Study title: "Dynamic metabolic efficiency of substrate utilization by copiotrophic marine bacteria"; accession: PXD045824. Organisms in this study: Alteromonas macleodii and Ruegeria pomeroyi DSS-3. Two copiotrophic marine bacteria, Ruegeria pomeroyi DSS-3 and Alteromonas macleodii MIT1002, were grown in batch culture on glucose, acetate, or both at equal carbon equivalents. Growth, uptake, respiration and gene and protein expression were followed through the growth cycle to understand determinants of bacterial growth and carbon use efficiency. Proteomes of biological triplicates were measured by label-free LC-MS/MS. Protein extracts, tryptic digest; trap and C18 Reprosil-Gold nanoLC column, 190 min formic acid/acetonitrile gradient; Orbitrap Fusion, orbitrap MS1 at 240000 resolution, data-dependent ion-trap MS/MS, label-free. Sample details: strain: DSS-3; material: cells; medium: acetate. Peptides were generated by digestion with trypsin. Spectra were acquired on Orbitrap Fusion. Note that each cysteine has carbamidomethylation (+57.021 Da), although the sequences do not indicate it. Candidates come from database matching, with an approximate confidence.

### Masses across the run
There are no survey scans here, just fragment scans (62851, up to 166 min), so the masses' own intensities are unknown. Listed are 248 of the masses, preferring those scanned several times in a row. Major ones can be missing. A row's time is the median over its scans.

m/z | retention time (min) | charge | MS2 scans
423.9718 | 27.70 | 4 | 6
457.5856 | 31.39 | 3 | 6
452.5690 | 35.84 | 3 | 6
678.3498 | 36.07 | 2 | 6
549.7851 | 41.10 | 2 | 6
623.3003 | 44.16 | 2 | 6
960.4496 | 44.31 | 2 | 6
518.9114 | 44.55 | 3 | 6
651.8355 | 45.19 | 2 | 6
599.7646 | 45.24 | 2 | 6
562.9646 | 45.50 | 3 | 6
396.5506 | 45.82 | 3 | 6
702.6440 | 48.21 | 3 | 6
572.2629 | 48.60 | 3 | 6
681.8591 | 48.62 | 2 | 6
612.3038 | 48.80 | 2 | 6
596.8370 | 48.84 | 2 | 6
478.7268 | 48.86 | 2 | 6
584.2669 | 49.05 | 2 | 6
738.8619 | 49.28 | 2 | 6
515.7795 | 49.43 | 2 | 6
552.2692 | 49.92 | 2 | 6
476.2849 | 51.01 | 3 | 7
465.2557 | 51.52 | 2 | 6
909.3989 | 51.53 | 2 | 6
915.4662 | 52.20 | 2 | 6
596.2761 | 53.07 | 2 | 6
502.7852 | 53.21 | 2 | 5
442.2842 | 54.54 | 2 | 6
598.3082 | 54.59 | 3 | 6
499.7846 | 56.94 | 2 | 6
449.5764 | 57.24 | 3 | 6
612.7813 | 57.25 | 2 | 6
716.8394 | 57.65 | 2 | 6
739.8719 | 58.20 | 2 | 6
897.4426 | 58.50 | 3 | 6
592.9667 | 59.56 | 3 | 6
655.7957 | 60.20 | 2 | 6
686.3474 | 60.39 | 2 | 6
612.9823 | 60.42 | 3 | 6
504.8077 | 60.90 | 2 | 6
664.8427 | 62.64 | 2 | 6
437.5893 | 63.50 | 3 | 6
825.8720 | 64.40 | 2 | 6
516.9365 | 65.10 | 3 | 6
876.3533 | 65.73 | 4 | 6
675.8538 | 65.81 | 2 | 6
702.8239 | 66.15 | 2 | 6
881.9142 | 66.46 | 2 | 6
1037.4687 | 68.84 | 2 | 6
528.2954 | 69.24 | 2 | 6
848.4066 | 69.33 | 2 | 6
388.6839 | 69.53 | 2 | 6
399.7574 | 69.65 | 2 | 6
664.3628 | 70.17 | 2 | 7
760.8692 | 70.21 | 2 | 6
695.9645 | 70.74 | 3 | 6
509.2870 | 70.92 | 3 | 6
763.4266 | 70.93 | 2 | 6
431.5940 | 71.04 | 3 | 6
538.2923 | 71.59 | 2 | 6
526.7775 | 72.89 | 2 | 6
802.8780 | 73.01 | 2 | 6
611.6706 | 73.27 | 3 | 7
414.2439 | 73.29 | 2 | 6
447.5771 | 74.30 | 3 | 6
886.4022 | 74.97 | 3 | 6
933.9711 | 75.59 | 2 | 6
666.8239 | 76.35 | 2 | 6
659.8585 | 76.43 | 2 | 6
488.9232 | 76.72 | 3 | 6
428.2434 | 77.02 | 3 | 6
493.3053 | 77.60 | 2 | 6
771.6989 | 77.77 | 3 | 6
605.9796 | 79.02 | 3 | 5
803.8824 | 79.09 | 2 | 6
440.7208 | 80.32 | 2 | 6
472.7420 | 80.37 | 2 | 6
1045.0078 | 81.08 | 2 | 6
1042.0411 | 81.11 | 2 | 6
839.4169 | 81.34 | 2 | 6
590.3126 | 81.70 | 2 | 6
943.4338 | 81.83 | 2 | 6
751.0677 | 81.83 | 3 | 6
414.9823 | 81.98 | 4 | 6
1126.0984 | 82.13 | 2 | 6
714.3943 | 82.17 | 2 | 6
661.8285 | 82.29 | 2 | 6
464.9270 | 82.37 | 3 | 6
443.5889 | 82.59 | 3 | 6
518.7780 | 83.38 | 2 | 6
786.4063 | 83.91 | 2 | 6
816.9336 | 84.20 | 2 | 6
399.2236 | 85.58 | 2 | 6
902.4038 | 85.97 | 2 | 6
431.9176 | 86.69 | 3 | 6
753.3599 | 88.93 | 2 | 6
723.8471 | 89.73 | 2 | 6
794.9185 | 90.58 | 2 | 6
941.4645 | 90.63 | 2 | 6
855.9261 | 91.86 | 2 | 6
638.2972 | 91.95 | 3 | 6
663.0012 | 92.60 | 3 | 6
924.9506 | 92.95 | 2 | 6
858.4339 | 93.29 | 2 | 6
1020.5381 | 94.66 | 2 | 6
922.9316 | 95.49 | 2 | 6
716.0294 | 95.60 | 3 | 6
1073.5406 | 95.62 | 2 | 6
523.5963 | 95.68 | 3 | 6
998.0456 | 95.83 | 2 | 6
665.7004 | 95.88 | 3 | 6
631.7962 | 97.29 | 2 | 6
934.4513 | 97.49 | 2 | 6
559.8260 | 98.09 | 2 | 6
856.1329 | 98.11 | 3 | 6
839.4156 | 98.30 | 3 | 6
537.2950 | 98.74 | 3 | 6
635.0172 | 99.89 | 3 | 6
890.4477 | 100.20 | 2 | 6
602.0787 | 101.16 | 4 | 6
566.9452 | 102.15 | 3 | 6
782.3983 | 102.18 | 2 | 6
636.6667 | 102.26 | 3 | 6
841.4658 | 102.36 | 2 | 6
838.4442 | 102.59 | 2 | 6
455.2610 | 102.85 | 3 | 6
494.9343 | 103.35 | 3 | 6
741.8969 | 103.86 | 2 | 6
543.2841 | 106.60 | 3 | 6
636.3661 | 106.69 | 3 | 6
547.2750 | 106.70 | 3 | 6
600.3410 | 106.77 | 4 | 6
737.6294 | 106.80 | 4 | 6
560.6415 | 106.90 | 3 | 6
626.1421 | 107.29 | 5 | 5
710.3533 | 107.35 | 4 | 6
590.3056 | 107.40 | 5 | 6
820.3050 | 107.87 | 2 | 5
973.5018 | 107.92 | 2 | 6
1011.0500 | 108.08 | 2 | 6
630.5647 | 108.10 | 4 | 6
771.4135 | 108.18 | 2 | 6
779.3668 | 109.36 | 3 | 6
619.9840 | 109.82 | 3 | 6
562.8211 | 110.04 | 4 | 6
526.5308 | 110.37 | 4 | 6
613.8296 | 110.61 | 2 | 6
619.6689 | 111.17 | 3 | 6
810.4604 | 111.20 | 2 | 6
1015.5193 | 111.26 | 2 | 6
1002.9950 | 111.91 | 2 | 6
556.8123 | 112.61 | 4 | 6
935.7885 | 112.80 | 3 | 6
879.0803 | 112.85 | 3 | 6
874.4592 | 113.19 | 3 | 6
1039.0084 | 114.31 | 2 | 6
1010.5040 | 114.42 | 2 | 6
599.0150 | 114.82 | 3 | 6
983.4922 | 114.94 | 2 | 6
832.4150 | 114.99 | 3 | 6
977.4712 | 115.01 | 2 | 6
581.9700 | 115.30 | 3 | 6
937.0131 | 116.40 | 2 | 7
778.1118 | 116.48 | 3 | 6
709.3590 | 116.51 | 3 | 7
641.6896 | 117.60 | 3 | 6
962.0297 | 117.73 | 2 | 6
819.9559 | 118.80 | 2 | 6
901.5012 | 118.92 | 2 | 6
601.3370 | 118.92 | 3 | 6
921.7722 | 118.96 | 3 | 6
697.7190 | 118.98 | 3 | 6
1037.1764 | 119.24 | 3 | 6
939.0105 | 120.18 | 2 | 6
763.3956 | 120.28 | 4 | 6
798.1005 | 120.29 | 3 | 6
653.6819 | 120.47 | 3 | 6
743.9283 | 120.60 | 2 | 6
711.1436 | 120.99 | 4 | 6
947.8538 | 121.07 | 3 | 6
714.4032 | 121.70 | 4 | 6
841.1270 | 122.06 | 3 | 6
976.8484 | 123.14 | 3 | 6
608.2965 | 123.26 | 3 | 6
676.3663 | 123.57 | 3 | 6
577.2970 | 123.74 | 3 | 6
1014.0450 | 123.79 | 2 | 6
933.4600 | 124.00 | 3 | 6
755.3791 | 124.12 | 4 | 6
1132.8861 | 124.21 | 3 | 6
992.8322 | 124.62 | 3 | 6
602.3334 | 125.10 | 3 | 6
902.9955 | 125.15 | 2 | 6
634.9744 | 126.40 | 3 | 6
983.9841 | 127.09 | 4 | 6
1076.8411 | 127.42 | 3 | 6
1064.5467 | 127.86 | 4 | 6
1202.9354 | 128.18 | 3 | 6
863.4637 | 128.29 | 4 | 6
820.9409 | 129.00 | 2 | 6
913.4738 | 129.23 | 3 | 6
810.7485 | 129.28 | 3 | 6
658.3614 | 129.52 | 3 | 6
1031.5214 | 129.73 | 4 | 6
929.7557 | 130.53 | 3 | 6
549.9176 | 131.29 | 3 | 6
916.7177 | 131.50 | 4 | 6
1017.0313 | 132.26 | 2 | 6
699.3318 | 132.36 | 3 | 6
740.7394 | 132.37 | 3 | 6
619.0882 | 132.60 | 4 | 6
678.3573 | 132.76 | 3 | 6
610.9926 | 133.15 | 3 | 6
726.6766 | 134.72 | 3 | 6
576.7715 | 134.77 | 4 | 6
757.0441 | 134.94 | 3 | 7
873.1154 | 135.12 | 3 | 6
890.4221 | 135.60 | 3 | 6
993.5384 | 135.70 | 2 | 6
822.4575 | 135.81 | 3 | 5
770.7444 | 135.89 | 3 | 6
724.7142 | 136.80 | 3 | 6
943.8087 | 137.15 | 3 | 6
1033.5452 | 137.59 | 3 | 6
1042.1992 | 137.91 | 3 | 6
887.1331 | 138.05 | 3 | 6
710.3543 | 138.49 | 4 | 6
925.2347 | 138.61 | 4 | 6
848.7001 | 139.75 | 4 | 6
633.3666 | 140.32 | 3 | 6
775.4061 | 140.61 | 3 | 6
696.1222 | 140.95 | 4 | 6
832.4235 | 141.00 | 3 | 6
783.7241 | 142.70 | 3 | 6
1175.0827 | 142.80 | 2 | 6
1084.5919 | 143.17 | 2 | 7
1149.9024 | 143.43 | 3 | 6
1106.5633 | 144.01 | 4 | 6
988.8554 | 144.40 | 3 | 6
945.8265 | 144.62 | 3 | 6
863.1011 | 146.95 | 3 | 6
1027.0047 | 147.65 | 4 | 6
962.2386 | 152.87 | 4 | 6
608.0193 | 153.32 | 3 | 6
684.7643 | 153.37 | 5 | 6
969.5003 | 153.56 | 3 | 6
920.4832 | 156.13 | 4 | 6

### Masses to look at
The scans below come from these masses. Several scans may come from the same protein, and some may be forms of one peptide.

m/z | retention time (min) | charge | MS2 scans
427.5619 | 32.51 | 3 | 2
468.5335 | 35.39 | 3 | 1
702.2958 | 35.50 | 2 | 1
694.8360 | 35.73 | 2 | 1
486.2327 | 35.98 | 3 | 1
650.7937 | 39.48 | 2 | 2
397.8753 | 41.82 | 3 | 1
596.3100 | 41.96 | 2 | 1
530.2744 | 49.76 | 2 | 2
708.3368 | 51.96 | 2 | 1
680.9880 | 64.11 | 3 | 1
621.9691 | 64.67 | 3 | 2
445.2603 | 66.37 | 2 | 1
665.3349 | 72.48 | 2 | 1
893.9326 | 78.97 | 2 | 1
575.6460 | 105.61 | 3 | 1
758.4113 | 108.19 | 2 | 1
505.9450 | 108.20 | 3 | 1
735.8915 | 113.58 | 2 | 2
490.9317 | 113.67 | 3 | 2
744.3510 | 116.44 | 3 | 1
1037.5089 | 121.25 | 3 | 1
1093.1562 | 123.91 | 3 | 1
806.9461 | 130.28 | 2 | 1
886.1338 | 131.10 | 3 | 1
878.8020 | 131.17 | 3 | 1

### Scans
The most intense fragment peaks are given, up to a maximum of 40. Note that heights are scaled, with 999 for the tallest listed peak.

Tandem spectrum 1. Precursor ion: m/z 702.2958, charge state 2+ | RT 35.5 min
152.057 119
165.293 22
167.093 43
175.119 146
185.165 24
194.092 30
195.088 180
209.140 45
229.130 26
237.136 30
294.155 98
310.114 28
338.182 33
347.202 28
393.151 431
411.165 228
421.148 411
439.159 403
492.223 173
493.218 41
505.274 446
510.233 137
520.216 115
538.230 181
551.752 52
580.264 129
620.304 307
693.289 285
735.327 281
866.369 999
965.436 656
Peak assignments:
internal GH-CO	167.093
y1	175.119
internal GH	195.088
internal HV-CO	209.140
y2-NH3	229.130
internal HV	237.136
internal GHV	294.155
internal DGH	310.114
y3	347.202
a4	411.165
b4-H2O	421.148
b4	439.159
y5	505.274
a5	510.233
b5-H2O	520.216
b5	538.230
y10²⁺	551.752
y11²⁺	580.264
y6	620.304
precursor-H2O²⁺	693.289
y7	735.327
y8	866.369
y9	965.436
Hits:
- EDGHVMDDGTTAR (confidence 99%)
Protein: Sarcosine oxidase, alpha subunit family (SPO1746, Q5LSM1)

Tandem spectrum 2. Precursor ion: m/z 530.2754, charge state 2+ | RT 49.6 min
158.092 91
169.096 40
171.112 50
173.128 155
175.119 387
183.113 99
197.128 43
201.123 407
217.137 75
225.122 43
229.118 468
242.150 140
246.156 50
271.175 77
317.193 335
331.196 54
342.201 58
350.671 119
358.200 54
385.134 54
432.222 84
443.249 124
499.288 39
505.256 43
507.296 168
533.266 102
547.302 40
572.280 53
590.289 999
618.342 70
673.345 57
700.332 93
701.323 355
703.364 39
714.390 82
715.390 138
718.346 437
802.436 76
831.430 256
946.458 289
Peak assignments:
y1-NH3	158.092
y1	175.119
a2	201.123
b2	229.118
internal IQ	242.150
y2	246.156
y3	317.193
b3	342.201
y7-H2O²⁺	350.671
y4	432.222
y5	533.266
y6-H2O	572.280
y6	590.289
y7-H2O	700.332
y7-NH3	701.323
y7	718.346
y8	831.430
y9	946.458
Hits:
- IDIQGTDAAR (confidence 99%)
Protein: Sarcosine oxidase, alpha subunit family (SPO1746, Q5LSM1)

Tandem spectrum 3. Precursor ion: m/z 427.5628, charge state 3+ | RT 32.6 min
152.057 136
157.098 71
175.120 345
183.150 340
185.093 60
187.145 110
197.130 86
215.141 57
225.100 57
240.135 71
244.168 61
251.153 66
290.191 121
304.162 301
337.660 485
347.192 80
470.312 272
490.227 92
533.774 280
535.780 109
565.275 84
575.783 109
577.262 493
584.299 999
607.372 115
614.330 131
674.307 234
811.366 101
Peak assignments:
internal PS-CO	157.098
y1	175.120
internal PS	185.093
a2	187.145
b2-H2O	197.130
b2	215.141
y2	304.162
y6²⁺	337.660
b4	470.312
y4	490.227
y9²⁺	533.774
y10-NH3²⁺	575.783
y5	577.262
y10²⁺	584.299
b5	607.372
y6	674.307
y7	811.366
Hits:
- ITVRHPSGEER (confidence 99%)
Protein: Sarcosine oxidase, alpha subunit family (SPO1746, Q5LSM1)

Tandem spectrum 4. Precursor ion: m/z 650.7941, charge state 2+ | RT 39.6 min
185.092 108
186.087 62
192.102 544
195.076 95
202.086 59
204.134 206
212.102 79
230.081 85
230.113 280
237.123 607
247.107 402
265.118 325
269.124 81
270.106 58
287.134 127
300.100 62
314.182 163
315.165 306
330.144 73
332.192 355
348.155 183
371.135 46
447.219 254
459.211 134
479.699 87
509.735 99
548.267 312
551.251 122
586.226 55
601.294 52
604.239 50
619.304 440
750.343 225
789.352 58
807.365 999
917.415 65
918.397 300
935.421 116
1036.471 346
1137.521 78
Peak assignments:
internal QG	186.087
y2	204.134
internal TQ-H2O	212.102
internal TQ	230.113
a2	237.123
b2-H2O	247.107
b2	265.118
internal TQG-H2O	269.124
internal TQG	287.134
y3-H2O	314.182
y3-NH3	315.165
y3	332.192
b3-H2O	348.155
y4	447.219
y9-H2O²⁺	459.211
y10-H2O²⁺	509.735
y5	548.267
b5	551.251
y6-H2O	601.294
y6	619.304
y7	750.343
y8-H2O	789.352
y8	807.365
y9-H2O	917.415
y9-NH3	918.397
y9	935.421
y10	1036.471
y11	1137.521
Hits:
- YTTQGMATDQGK (confidence 99%)
Protein: Sarcosine oxidase, alpha subunit family (SPO1746, Q5LSM1)

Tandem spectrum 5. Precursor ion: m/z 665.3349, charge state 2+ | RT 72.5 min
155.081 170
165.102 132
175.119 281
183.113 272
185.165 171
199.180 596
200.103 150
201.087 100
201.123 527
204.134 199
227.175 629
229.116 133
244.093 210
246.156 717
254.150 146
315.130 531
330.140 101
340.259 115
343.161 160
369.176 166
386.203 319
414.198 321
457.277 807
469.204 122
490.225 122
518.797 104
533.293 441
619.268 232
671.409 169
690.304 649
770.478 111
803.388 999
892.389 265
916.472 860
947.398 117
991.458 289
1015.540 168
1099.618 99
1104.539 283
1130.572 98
Peak assignments:
y1	175.119
internal IL-CO	199.180
b3	200.103
internal AE	201.087
internal IL	227.175
internal GAD	244.093
y2	246.156
b4	315.130
internal GADV	343.161
a5	386.203
b5	414.198
y4	490.225
y5	619.268
y6	690.304
y7	803.388
y8	916.472
y9	1015.540
y10	1130.572
Hits:
- AGADVILAEEDAR (confidence 99%)
Protein: Sarcosine oxidase, alpha subunit family (SPO1746, Q5LSM1)

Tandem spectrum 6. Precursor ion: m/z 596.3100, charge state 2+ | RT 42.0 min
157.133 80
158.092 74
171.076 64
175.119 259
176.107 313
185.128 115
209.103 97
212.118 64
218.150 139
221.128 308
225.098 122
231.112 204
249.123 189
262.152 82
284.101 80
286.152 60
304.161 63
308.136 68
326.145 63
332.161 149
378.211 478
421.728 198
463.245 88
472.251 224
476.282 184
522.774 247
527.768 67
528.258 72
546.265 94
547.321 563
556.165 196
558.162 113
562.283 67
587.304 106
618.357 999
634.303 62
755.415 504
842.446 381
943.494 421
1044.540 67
Peak assignments:
y1-NH3	158.092
y1	175.119
internal HA	209.103
a2	221.128
internal SH	225.098
b2-H2O	231.112
b2	249.123
y2	262.152
internal TSH-H2O	308.136
internal TSH	326.145
b3-H2O	332.161
y7²⁺	378.211
y8²⁺	421.728
y9-H2O²⁺	463.245
y9²⁺	472.251
y4	476.282
y10²⁺	522.774
y5	547.321
precursor-H2O²⁺	587.304
y6	618.357
y7	755.415
y8	842.446
y9	943.494
y10	1044.540
Hits:
- FTTSHAATLSR (confidence 99%)
Protein: Sarcosine oxidase, alpha subunit family (SPO1746, Q5LSM1)

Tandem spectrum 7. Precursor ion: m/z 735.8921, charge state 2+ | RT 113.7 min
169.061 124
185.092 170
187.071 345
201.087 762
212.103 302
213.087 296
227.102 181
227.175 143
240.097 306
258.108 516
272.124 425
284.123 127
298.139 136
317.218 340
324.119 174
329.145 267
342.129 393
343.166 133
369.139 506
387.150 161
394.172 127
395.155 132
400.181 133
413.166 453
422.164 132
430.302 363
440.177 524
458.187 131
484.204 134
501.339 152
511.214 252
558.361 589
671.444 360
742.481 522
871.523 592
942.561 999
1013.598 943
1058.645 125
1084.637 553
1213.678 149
Peak assignments:
b2-H2O	169.061
b2	187.071
internal AE	201.087
b3-H2O	240.097
b3	258.108
internal AEA	272.124
y3	317.218
internal GAEA	329.145
b4-H2O	369.139
b4	387.150
y4	430.302
b5-H2O	440.177
b5	458.187
y5	501.339
b6-H2O	511.214
y6	558.361
y7	671.444
y8	742.481
y9	871.523
y10	942.561
y11	1013.598
y12	1084.637
y13	1213.678
Hits:
- EGAEAAAEALGALGIK (confidence 99%)
Protein: Sarcosine oxidase, alpha subunit family (SPO1746, Q5LSM1)

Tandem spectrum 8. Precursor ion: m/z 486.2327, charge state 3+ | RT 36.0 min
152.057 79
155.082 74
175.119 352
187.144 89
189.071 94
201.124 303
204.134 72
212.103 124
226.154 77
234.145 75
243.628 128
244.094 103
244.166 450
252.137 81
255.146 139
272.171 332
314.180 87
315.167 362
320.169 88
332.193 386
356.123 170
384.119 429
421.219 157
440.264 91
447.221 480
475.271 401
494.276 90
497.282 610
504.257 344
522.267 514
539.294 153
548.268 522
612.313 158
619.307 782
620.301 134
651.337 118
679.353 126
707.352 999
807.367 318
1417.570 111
Compared with scan 4, the neutral mass is about 156.10 Da heavier. Recurring here: scan 4's y2, y3, y4, y5, y6 and y8. Shifted by that mass: that scan's b2 to 421.219 (b3 here), b5 to 707.352 (b6 here).
Peak assignments:
internal GM	189.071
y2	204.134
internal DQ	244.094
y3-H2O	314.180
y3-NH3	315.167
b2	320.169
y3	332.193
b3	421.219
y4	447.221
a4	494.276
b4-H2O	504.257
b4	522.267
y5	548.268
y6	619.307
a6	679.353
b6	707.352
y8	807.367
Hits:
- RYTTQGMATDQGK (confidence 99%)
Protein: Sarcosine oxidase, alpha subunit family (SPO1746, Q5LSM1)

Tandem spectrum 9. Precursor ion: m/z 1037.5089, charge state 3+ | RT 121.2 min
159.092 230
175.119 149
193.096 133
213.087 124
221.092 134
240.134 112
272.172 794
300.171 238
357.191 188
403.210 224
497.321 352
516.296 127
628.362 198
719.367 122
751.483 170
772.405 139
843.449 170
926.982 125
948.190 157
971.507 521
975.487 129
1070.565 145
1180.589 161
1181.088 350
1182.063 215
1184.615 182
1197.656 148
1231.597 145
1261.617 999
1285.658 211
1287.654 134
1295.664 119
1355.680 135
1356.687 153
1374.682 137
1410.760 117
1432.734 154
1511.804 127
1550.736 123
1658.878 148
Peak assignments: none
Hits: unknown

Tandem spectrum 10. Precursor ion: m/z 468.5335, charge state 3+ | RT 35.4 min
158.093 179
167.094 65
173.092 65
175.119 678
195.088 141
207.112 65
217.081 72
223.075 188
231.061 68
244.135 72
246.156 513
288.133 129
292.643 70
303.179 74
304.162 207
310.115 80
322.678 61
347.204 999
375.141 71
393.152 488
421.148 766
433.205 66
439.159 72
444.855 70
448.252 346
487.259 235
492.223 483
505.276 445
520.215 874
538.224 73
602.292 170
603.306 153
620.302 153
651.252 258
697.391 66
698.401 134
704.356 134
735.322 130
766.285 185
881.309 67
Same neutral mass as scan 1, in a different charge state and at about the same time. Shared peaks include scan 1's b4, b5, y1, y3, y5, y6 and y7.
Peak assignments:
y1-NH3	158.093
internal GH-CO	167.094
internal TA	173.092
y1	175.119
internal GH	195.088
a2	217.081
internal DD	231.061
y5-H2O²⁺	244.135
y2	246.156
internal DGH	310.115
y3	347.204
b4-H2O	421.148
b4	439.159
y4	448.252
y5-H2O	487.259
y5	505.276
b5-H2O	520.215
b5	538.224
y6-H2O	602.292
y6	620.302
b6-H2O	651.252
y7	735.322
b7-H2O	766.285
b8-H2O	881.309
Hits:
- EDGHVMDDGTTAR (confidence 99%)
Protein: Sarcosine oxidase, alpha subunit family (SPO1746, Q5LSM1)

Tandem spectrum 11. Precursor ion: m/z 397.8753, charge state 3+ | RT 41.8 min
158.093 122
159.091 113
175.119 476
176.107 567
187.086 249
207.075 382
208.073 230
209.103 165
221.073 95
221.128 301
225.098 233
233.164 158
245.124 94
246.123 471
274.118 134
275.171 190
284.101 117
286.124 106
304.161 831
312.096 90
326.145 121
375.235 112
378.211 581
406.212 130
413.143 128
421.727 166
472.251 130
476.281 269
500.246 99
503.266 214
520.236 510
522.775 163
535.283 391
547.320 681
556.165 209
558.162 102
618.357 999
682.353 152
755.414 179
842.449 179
Same neutral mass as scan 6, at another charge and at about the same time. Recurring here: that scan's y5, y6, y7, y7²⁺, y8, y8²⁺, y9²⁺ and y10²⁺.
Peak assignments:
y1-NH3	158.093
y1	175.119
internal HA	209.103
a2	221.128
internal SH	225.098
y2-NH3	245.124
internal TSH	326.145
y3	375.235
y7²⁺	378.211
y8²⁺	421.727
y9²⁺	472.251
y4	476.281
b10-H2O²⁺	500.246
y10²⁺	522.775
y5	547.320
y6	618.357
y7	755.414
y8	842.449
Hits:
- FTTSHAATLSR (confidence 99%)
Protein: Sarcosine oxidase, alpha subunit family (SPO1746, Q5LSM1)

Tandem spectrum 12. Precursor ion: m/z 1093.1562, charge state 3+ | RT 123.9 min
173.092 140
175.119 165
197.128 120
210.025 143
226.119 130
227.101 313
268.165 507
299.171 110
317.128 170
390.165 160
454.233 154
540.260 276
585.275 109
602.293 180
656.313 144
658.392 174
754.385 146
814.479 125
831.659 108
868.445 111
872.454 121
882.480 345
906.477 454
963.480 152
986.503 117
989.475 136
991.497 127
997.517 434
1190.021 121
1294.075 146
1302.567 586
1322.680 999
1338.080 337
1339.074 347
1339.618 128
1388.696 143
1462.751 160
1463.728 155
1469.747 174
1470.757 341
Peak assignments: none
Hits: no confident match

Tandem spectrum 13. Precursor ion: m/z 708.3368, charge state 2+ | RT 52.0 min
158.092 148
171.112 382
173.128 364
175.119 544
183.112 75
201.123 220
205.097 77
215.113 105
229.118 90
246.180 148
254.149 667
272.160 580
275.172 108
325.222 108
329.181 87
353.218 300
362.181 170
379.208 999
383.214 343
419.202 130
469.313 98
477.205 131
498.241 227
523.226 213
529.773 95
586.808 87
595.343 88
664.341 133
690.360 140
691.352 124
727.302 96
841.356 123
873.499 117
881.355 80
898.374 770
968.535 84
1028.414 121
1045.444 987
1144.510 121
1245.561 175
Peak assignments:
y1-NH3	158.092
b2	171.112
internal VT-CO	173.128
y1	175.119
internal VT-H2O	183.112
internal VT	201.123
internal FG	205.097
b3-H2O	254.149
b3	272.160
b4-H2O	353.218
y3	383.214
y4	498.241
y9²⁺	523.226
y7	841.356
y8-NH3	881.355
y8	898.374
y9-NH3	1028.414
y9	1045.444
y10	1144.510
y11	1245.561
Hits:
- AVTVFGNNDDAHR (confidence 99%)
Protein: Sarcosine oxidase, alpha subunit family (SPO1746, Q5LSM1)

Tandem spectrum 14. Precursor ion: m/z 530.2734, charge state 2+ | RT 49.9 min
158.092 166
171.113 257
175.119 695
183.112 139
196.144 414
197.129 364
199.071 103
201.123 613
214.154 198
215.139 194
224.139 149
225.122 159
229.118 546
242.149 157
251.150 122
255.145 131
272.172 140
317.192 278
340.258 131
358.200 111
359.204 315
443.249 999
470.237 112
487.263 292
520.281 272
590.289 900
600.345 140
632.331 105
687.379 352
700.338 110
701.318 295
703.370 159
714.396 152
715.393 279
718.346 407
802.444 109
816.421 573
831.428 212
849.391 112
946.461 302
The same precursor as scan 2 and at about the same time. Shared peaks include that scan's b2, y1, y3, y6, y7, y8 and y9.
Peak assignments:
y1-NH3	158.092
y1	175.119
a2	201.123
b2	229.118
y3	317.192
y6	590.289
y7-H2O	700.338
y7-NH3	701.318
y7	718.346
y8	831.428
y9	946.461
Hits:
- IDIQGTDAAR (confidence 99%)
Protein: Sarcosine oxidase, alpha subunit family (SPO1746, Q5LSM1)
Probable co-eluting peptide: QLESLQSPR, 2+, precursor 529.29. Ions: b2 242.149, y2 272.172, y3 359.204, y4 487.263, y5 600.345, y6 687.379, y7 816.421

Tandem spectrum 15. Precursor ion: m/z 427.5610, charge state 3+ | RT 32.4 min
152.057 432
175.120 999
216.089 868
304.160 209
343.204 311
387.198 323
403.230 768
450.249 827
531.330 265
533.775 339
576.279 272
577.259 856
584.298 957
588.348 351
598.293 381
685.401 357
Same precursor as scan 3 and at about the same time. Shared peaks include scan 3's y1, y2, y5, y9²⁺ and y10²⁺.
Peak assignments:
y1	175.120
y2	304.160
y9²⁺	533.775
y5	577.259
y10²⁺	584.298
Hits:
- ITVRHPSGEER (confidence 99%)
Protein: Sarcosine oxidase, alpha subunit family (SPO1746, Q5LSM1)

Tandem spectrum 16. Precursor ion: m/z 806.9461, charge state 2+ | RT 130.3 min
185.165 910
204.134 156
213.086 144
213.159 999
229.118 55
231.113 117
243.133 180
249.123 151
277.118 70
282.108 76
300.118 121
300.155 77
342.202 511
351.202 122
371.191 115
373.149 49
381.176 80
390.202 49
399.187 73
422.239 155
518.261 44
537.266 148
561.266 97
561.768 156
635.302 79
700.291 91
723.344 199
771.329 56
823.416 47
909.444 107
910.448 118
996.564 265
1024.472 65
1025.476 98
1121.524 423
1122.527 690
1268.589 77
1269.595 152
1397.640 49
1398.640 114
Peak assignments:
b2	229.118
b3	300.155
b4	371.191
b5	518.261
y10	996.564
Hits:
- DIAAFVPVAGMVPGLR (confidence 90%)
Protein: Sarcosine oxidase, alpha subunit family (SPO1746, Q5LSM1)
Probable co-eluting peptide: VLEFPDSVWDAFGK, 2+, precursor 805.40. Ions: y2 204.134, b2 213.159, b3 342.202, y3 351.202, y4 422.239, y5 537.266, y6 723.344, y8 909.444, y9 1024.472, y10 1121.524, y11 1268.589, y12 1397.640

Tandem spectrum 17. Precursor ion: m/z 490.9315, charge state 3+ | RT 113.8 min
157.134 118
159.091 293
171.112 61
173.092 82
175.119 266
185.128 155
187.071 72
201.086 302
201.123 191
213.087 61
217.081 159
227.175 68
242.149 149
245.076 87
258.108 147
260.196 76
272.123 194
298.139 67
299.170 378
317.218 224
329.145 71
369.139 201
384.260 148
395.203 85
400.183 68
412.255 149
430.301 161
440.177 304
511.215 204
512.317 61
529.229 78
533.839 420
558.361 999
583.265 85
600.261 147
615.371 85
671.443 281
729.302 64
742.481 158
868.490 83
The same neutral mass as scan 7, in a different charge state and at about the same time. Shared peaks include that scan's b2, b3, y3, y4, y6, y7 and y8.
Peak assignments:
internal AL-CO	157.134
internal LG	171.112
internal AE-CO	173.092
internal AL	185.128
b2	187.071
internal AE	201.086
internal ALG	242.149
b3	258.108
y2	260.196
internal AEA	272.123
internal GALG	299.170
y3	317.218
internal GAEA	329.145
b4-H2O	369.139
y4	430.301
b5-H2O	440.177
b6-H2O	511.215
b6	529.229
y6	558.361
b7	600.261
y7	671.443
b8	729.302
y8	742.481
Hits:
- EGAEAAAEALGALGIK (confidence 99%)
Protein: Sarcosine oxidase, alpha subunit family (SPO1746, Q5LSM1)

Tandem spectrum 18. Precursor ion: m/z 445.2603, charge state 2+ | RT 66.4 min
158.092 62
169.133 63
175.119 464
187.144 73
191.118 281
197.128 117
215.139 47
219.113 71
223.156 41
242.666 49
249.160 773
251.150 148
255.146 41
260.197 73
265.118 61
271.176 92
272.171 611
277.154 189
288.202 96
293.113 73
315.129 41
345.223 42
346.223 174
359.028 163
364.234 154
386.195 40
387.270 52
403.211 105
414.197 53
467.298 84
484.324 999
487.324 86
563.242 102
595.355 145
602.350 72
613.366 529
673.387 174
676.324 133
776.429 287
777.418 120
Peak assignments:
y1-NH3	158.092
internal PV-CO	169.133
y1	175.119
internal PV	197.128
y4²⁺	242.666
a2	249.160
internal YE-CO	265.118
y2-NH3	271.176
b2	277.154
y2	288.202
internal YE	293.113
y3	387.270
y4-NH3	467.298
y4	484.324
y5-H2O	595.355
y5	613.366
y6	776.429
Hits:
- LYEPVIR (confidence 99%)
Protein: Sarcosine oxidase, alpha subunit family (SPO1746, Q5LSM1)

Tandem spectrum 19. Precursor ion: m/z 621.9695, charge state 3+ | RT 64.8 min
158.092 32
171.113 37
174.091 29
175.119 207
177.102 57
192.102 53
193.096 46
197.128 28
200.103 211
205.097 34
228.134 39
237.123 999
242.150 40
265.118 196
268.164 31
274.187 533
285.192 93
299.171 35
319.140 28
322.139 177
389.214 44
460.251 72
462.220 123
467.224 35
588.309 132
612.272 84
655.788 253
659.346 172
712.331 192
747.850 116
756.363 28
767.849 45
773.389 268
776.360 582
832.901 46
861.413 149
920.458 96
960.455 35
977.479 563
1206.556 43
Peak assignments:
y1-NH3	158.092
y1	175.119
b3	200.103
internal GLG	228.134
internal AGL	242.150
internal AGLG	299.171
y7²⁺	462.220
y3	467.224
y10²⁺	612.272
y11²⁺	655.788
y12²⁺	712.331
y13²⁺	747.850
y14-NH3²⁺	767.849
y14²⁺	776.360
y15²⁺	832.901
y16²⁺	861.413
Hits:
- AAGLGALSGQDNADRYER (confidence 99%)
Protein: Sarcosine oxidase, alpha subunit family (SPO1746, Q5LSM1)
Probable co-eluting peptide: TYGFNAQADVR, 2+, precursor 621.30. Ions: b2 265.118, y2 274.187, b3 322.139, y3 389.214, y4 460.251, y5 588.309, y6 659.346, y7 773.389, y8 920.458, y9 977.479

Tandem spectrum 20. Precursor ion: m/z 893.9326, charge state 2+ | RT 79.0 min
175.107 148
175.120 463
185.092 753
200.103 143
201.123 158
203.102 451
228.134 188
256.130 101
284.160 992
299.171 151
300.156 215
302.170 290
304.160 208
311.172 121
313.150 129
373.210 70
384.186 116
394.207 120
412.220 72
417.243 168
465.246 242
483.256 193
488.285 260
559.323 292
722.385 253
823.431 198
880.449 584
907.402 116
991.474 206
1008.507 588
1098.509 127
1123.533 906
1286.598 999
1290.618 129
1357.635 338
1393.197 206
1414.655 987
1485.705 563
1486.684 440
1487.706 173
Peak assignments:
a2	175.107
y1	175.120
b2-H2O	185.092
internal AGA	200.103
internal TV	201.123
b2	203.102
internal VAG	228.134
b3-H2O	284.160
internal VAGA	299.171
b3	302.170
y2	304.160
b4	373.210
b5-H2O	412.220
y3	417.243
b6-H2O	483.256
y4	488.285
y5	559.323
y6	722.385
y7	823.431
y8	880.449
b9	907.402
y9-NH3	991.474
y9	1008.507
y10	1123.533
y11	1286.598
y12	1357.635
y13	1414.655
y14	1485.705
Hits:
- TTVAGAYDQGTYAALER (confidence 99%)
Protein: Sarcosine oxidase, alpha subunit family (SPO1746, Q5LSM1)

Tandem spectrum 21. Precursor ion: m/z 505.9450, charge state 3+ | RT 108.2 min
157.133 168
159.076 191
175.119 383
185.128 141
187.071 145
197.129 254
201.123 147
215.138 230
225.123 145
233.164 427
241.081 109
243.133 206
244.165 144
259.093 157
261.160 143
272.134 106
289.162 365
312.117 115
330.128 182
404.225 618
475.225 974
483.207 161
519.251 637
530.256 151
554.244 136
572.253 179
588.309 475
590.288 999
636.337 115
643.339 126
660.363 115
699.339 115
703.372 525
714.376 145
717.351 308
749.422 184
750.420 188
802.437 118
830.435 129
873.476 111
Peak assignments:
y1	175.119
y4	404.225
y5	519.251
b6	530.256
y6	590.288
b7	643.339
y7	703.372
b8	714.376
y8	802.437
y9	873.476
Hits:
- SSNVAALAVLADATGR (confidence 90%)
Protein: Sarcosine oxidase, alpha subunit family (SPO1746, Q5LSM1)
Probable co-eluting peptide: ELEEAILELGENR, 3+, precursor 505.59. Ions: b2 243.133, y2 289.162, y4 475.225, b5 572.253, y5 588.309, y6 717.351, y7 830.435

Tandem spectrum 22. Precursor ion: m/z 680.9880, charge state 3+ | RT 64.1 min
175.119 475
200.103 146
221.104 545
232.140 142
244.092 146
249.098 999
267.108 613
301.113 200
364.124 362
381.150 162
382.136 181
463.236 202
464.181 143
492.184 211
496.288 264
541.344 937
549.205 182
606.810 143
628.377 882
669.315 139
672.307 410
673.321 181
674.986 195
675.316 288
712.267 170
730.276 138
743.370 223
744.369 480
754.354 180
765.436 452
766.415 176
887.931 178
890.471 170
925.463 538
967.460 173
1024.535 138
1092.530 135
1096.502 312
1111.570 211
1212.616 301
Peak assignments:
y1	175.119
y2	232.140
internal DQ	244.092
b2-H2O	249.098
b2	267.108
internal DQG	301.113
b3-H2O	364.124
internal HDQ	381.150
b3	382.136
y8²⁺	463.236
b4-H2O	492.184
y5	541.344
b5-H2O	549.205
y11²⁺	606.810
y6	628.377
precursor-H2O³⁺	674.986
precursor-NH3³⁺	675.316
b6-H2O	712.267
b6	730.276
y7	765.436
y16²⁺	887.931
y8	925.463
y9	1024.535
y10	1111.570
y11	1212.616
Hits:
- EHDQGYVTSVCHSPVLGR (confidence 99%)
Protein: Sarcosine oxidase, alpha subunit family (SPO1746, Q5LSM1)

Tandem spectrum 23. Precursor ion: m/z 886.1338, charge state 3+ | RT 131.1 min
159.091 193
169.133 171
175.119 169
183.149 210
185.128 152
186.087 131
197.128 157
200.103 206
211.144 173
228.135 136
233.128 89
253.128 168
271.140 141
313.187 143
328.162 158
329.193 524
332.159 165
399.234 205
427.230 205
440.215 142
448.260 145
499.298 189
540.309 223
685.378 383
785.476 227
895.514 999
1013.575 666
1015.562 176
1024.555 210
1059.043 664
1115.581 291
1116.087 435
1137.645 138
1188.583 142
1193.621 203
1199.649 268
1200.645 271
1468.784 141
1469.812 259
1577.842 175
Peak assignments:
immonium W	159.091
internal PV-CO	169.133
y1	175.119
internal LP-CO	183.149
internal AL	185.128
internal QG	186.087
internal PV	197.128
internal AQ	200.103
internal LP	211.144
b3-H2O	253.128
b3	271.140
b4	328.162
y3	329.193
internal PYA	332.159
a5	399.234
b5	427.230
y8²⁺	448.260
y5	499.298
b6	540.309
y6	685.378
y8	895.514
y9	1024.555
y19²⁺	1059.043
y20²⁺	1115.581
y20²⁺ isotope	1116.087
y10	1137.645
b12	1188.583
y22²⁺	1193.621
y13	1468.784
Hits:
- AAQGVLPVAEETPYALEPLWAVPGR + a sodium ion in place of a proton (+21.982 Da) (site open) (confidence 90%)
Protein: Sarcosine oxidase, alpha subunit family (SPO1746, Q5LSM1)

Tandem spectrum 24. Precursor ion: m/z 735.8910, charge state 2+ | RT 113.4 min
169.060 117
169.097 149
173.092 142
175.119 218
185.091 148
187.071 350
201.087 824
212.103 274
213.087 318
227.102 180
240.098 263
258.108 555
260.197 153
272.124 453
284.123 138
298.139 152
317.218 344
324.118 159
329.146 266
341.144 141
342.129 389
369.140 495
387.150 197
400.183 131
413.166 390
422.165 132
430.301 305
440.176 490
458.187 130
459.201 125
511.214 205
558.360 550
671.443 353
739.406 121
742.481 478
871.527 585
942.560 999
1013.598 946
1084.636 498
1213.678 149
The same precursor as scan 7 and at about the same time. Shared peaks include that scan's y6, y7, y8, y9, y10, y11, y12 and y13.
Peak assignments:
b2-H2O	169.060
internal AE-CO	173.092
b2	187.071
internal AE	201.087
b3-H2O	240.098
b3	258.108
y2	260.197
internal AEA	272.124
y3	317.218
internal GAEA	329.146
b4-H2O	369.140
b4	387.150
y4	430.301
b5-H2O	440.176
b5	458.187
b6-H2O	511.214
y6	558.360
y7	671.443
y8	742.481
y9	871.527
y10	942.560
y11	1013.598
y12	1084.636
y13	1213.678
Hits:
- EGAEAAAEALGALGIK (confidence 99%)
Protein: Sarcosine oxidase, alpha subunit family (SPO1746, Q5LSM1)

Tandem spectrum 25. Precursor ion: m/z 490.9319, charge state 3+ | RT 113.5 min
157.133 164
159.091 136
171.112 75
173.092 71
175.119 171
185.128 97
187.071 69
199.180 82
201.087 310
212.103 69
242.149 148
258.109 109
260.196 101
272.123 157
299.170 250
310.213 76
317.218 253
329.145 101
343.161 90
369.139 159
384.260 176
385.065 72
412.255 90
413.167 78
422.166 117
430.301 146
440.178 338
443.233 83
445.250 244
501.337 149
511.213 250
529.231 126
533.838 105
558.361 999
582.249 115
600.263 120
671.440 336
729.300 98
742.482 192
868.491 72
Same precursor as scan 17 and at about the same time. Shared peaks include that scan's b7, b8, y2, y3, y4, y6, y7 and y8.
Peak assignments:
internal AL-CO	157.133
internal LG	171.112
internal AE-CO	173.092
internal AL	185.128
b2	187.071
internal AE	201.087
internal ALG	242.149
b3	258.109
y2	260.196
internal AEA	272.123
internal GALG	299.170
y3	317.218
internal GAEA	329.145
internal AEAA	343.161
b4-H2O	369.139
y4	430.301
b5-H2O	440.178
y5	501.337
b6-H2O	511.213
y6	558.361
b7-H2O	582.249
b7	600.263
y7	671.440
b8	729.300
y8	742.482
Hits:
- EGAEAAAEALGALGIK (confidence 99%)
Protein: Sarcosine oxidase, alpha subunit family (SPO1746, Q5LSM1)

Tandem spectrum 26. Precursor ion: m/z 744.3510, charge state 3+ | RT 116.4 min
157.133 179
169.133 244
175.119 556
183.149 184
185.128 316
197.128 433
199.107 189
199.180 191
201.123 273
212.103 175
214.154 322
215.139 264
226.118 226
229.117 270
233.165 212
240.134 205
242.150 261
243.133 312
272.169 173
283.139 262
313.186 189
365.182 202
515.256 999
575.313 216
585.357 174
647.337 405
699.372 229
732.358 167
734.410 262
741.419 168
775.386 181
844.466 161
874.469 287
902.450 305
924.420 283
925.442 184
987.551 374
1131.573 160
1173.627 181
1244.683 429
Peak assignments:
y1	175.119
b3-H2O	240.134
y5	515.256
y8	924.420
Hits:
- GVTTYCEVVTPVFFDPEGGR at M+1 (confidence 50%)
Protein: Sarcosine oxidase, alpha subunit family (SPO1746, Q5LSM1), if the peptide is right

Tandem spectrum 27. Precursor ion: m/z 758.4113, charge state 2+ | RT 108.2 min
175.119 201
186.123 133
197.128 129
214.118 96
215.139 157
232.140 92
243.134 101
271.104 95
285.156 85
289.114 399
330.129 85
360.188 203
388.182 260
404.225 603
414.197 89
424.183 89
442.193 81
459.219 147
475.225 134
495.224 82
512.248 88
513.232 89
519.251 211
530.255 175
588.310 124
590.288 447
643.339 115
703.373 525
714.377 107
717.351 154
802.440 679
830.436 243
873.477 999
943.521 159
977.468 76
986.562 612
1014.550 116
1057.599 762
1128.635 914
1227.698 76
The same neutral mass as scan 21, at another charge and at about the same time. The peaks in common include that scan's b8, y1, y4, y5, y6, y7, y8 and y9.
Peak assignments:
y1	175.119
internal NV-CO	186.123
internal NV	214.118
y2	232.140
b3-H2O	271.104
internal NVA	285.156
b3	289.114
a4	360.188
b4	388.182
y4	404.225
b5-NH3	442.193
b5	459.219
b6-H2O	512.248
b6-NH3	513.232
y5	519.251
b6	530.255
y6	590.288
b7	643.339
y7	703.373
b8	714.377
y8	802.440
y9	873.477
y10	986.562
y11	1057.599
y12	1128.635
y13	1227.698
Hits:
- SSNVAALAVLADATGR (confidence 99%)
Protein: Sarcosine oxidase, alpha subunit family (SPO1746, Q5LSM1)

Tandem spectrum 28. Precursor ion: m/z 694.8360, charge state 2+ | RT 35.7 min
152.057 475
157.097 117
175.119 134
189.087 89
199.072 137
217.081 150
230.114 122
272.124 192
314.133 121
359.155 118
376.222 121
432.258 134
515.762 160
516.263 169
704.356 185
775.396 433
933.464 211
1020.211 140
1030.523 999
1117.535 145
Peak assignments:
internal ES-CO	189.087
internal ES-H2O	199.072
internal ES	217.081
internal QT	230.114
b3	272.124
internal ESP	314.133
b4	359.155
y3	376.222
y10²⁺	515.762
y10²⁺ isotope	516.263
y6	704.356
y7	775.396
y9	933.464
y10	1030.523
y11	1117.535
Hits:
- AAESPSAAAEQTQK (confidence 90%)
Protein: Uncharacterized protein (SPO1228, Q5LU30)

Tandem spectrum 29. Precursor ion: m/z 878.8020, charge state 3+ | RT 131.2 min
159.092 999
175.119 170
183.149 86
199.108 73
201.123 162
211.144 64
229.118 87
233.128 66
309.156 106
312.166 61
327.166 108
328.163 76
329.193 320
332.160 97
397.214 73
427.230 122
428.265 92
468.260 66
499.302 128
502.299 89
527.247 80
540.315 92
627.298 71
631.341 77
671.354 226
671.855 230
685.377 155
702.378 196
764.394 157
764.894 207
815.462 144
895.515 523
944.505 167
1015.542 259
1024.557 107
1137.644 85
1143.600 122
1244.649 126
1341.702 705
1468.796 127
Against scan 23, this peptide measures about 22.00 Da lighter. Recurring here: scan 23's y1, y3, y5, y6, y8, y9, y10 and y13.
Peak assignments:
immonium W	159.092
y1	175.119
internal LP-CO	183.149
internal TP	199.108
internal LP	211.144
y3-NH3	312.166
b4	328.163
y3	329.193
internal PYA	332.160
b5	427.230
y4	428.265
internal PLWA	468.260
y5	499.302
b6	540.315
internal PVAEET	627.298
y6	685.377
y8	895.515
y9	1024.557
y10	1137.644
y13	1468.796
Hits:
- AAQGVLPVAEETPYALEPLWAVPGR (confidence 99%)
Protein: Sarcosine oxidase, alpha subunit family (SPO1746, Q5LSM1)

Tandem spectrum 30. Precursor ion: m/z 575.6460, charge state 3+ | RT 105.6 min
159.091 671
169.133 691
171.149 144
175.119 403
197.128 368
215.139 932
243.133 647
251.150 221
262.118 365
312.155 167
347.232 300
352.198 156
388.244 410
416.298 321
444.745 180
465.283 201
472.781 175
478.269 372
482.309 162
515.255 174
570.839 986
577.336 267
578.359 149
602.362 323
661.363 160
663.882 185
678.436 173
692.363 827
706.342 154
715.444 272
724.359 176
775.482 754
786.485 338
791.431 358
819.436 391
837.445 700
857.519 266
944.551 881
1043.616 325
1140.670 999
Peak assignments:
b2-H2O	197.128
b2	215.139
internal PVD	312.155
y3	347.232
internal TLH	352.198
y8²⁺	444.745
b4	465.283
y4	478.269
y5	577.336
b5	578.359
y6	692.363
b14-H2O²⁺	724.359
y7	791.431
b8-H2O	819.436
b8	837.445
Hits:
- ITLHLDSGPVDVMSLK (confidence 99%)
Protein: Oligopeptide ABC transporter, ATP-binding protein (SPO0703, Q5LVJ8)
Probable co-eluting peptide: LEASWPVSAALADKLR, 3+, precursor 576.32. Ions: y1 175.119, b2 243.133, y3 416.298, y5 602.362, y6 715.444, y7 786.485, y8 857.519, y9 944.551, y10 1043.616, y11 1140.670

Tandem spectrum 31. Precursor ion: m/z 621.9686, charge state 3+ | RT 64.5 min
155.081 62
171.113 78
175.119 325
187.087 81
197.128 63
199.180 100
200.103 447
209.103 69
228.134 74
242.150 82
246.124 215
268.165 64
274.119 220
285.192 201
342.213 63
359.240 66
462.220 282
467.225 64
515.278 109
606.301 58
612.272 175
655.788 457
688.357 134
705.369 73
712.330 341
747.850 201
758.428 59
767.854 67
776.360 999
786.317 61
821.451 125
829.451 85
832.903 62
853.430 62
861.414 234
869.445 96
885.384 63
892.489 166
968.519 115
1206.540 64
The same precursor as scan 19 and at about the same time. Recurring here: that scan's y7²⁺, y10²⁺, y11²⁺, y12²⁺, y13²⁺, y14²⁺, y15²⁺ and y16²⁺.
Peak assignments:
internal GL	171.113
y1	175.119
b3	200.103
internal GLG	228.134
internal AGL	242.150
y7²⁺	462.220
y3	467.225
y4-NH3	606.301
y10²⁺	612.272
y11²⁺	655.788
y12²⁺	712.330
y13²⁺	747.850
y14-NH3²⁺	767.854
y14²⁺	776.360
y15²⁺	832.903
y16²⁺	861.414
Hits:
- AAGLGALSGQDNADRYER (confidence 99%)
Protein: Sarcosine oxidase, alpha subunit family (SPO1746, Q5LSM1)

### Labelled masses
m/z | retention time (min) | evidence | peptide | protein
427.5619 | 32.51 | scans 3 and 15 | ITVRHPSGEER | Sarcosine oxidase, alpha subunit family (Q5LSM1)
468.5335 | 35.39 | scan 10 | EDGHVMDDGTTAR | Sarcosine oxidase, alpha subunit family (Q5LSM1)
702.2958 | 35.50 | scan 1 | EDGHVMDDGTTAR | Sarcosine oxidase, alpha subunit family (Q5LSM1)
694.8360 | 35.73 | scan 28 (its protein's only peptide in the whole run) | AAESPSAAAEQTQK | Uncharacterized protein (Q5LU30) (rests on one peptide)
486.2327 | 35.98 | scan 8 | RYTTQGMATDQGK | Sarcosine oxidase, alpha subunit family (Q5LSM1)
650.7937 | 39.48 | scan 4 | YTTQGMATDQGK | Sarcosine oxidase, alpha subunit family (Q5LSM1)
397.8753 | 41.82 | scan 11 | FTTSHAATLSR | Sarcosine oxidase, alpha subunit family (Q5LSM1)
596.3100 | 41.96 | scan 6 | FTTSHAATLSR | Sarcosine oxidase, alpha subunit family (Q5LSM1)
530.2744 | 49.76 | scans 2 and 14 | IDIQGTDAAR | Sarcosine oxidase, alpha subunit family (Q5LSM1)
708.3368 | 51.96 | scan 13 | AVTVFGNNDDAHR | Sarcosine oxidase, alpha subunit family (Q5LSM1)
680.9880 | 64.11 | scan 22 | EHDQGYVTSVCHSPVLGR | Sarcosine oxidase, alpha subunit family (Q5LSM1)
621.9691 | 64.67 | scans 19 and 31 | AAGLGALSGQDNADRYER | Sarcosine oxidase, alpha subunit family (Q5LSM1)
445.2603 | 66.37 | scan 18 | LYEPVIR | Sarcosine oxidase, alpha subunit family (Q5LSM1)
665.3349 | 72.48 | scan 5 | AGADVILAEEDAR | Sarcosine oxidase, alpha subunit family (Q5LSM1)
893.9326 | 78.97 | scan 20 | TTVAGAYDQGTYAALER | Sarcosine oxidase, alpha subunit family (Q5LSM1)
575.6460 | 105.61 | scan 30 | ITLHLDSGPVDVMSLK | Oligopeptide ABC transporter, ATP-binding protein (Q5LVJ8)
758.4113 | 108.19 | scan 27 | SSNVAALAVLADATGR | Sarcosine oxidase, alpha subunit family (Q5LSM1)
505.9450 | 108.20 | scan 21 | SSNVAALAVLADATGR | Sarcosine oxidase, alpha subunit family (Q5LSM1)
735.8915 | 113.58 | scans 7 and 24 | EGAEAAAEALGALGIK | Sarcosine oxidase, alpha subunit family (Q5LSM1)
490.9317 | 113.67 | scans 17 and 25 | EGAEAAAEALGALGIK | Sarcosine oxidase, alpha subunit family (Q5LSM1)
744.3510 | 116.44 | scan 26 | GVTTYCEVVTPVFFDPEGGR at M+1 (uncertain) | Sarcosine oxidase, alpha subunit family (Q5LSM1), if the peptide is right
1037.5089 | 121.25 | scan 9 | unknown | -
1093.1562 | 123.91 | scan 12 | unknown | -
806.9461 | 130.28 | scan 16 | DIAAFVPVAGMVPGLR | Sarcosine oxidase, alpha subunit family (Q5LSM1)
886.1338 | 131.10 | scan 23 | AAQGVLPVAEETPYALEPLWAVPGR plus a sodium ion in place of a proton (+21.982 Da), site not determined | Sarcosine oxidase, alpha subunit family (Q5LSM1)
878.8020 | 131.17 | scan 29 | AAQGVLPVAEETPYALEPLWAVPGR | Sarcosine oxidase, alpha subunit family (Q5LSM1)

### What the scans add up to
- Scans 1, 2, 3, 4, 5, 6, 7, 8, 10, 11, 13, 14, 15, 16, 17, 18, 19, 20, 21, 22, 23, 24, 25, 27, 29 and 31: 16 peptides of Sarcosine oxidase, alpha subunit family (SPO1746, Q5LSM1). These scans cover residues 136-142, 144-161, 187-199, 239-255, 321-333, 381-391, 422-437, 454-494, 526-554, 590-600, 650-659, 685-697 and 912-929 of its 977 residues. Scan 26 may belong here too.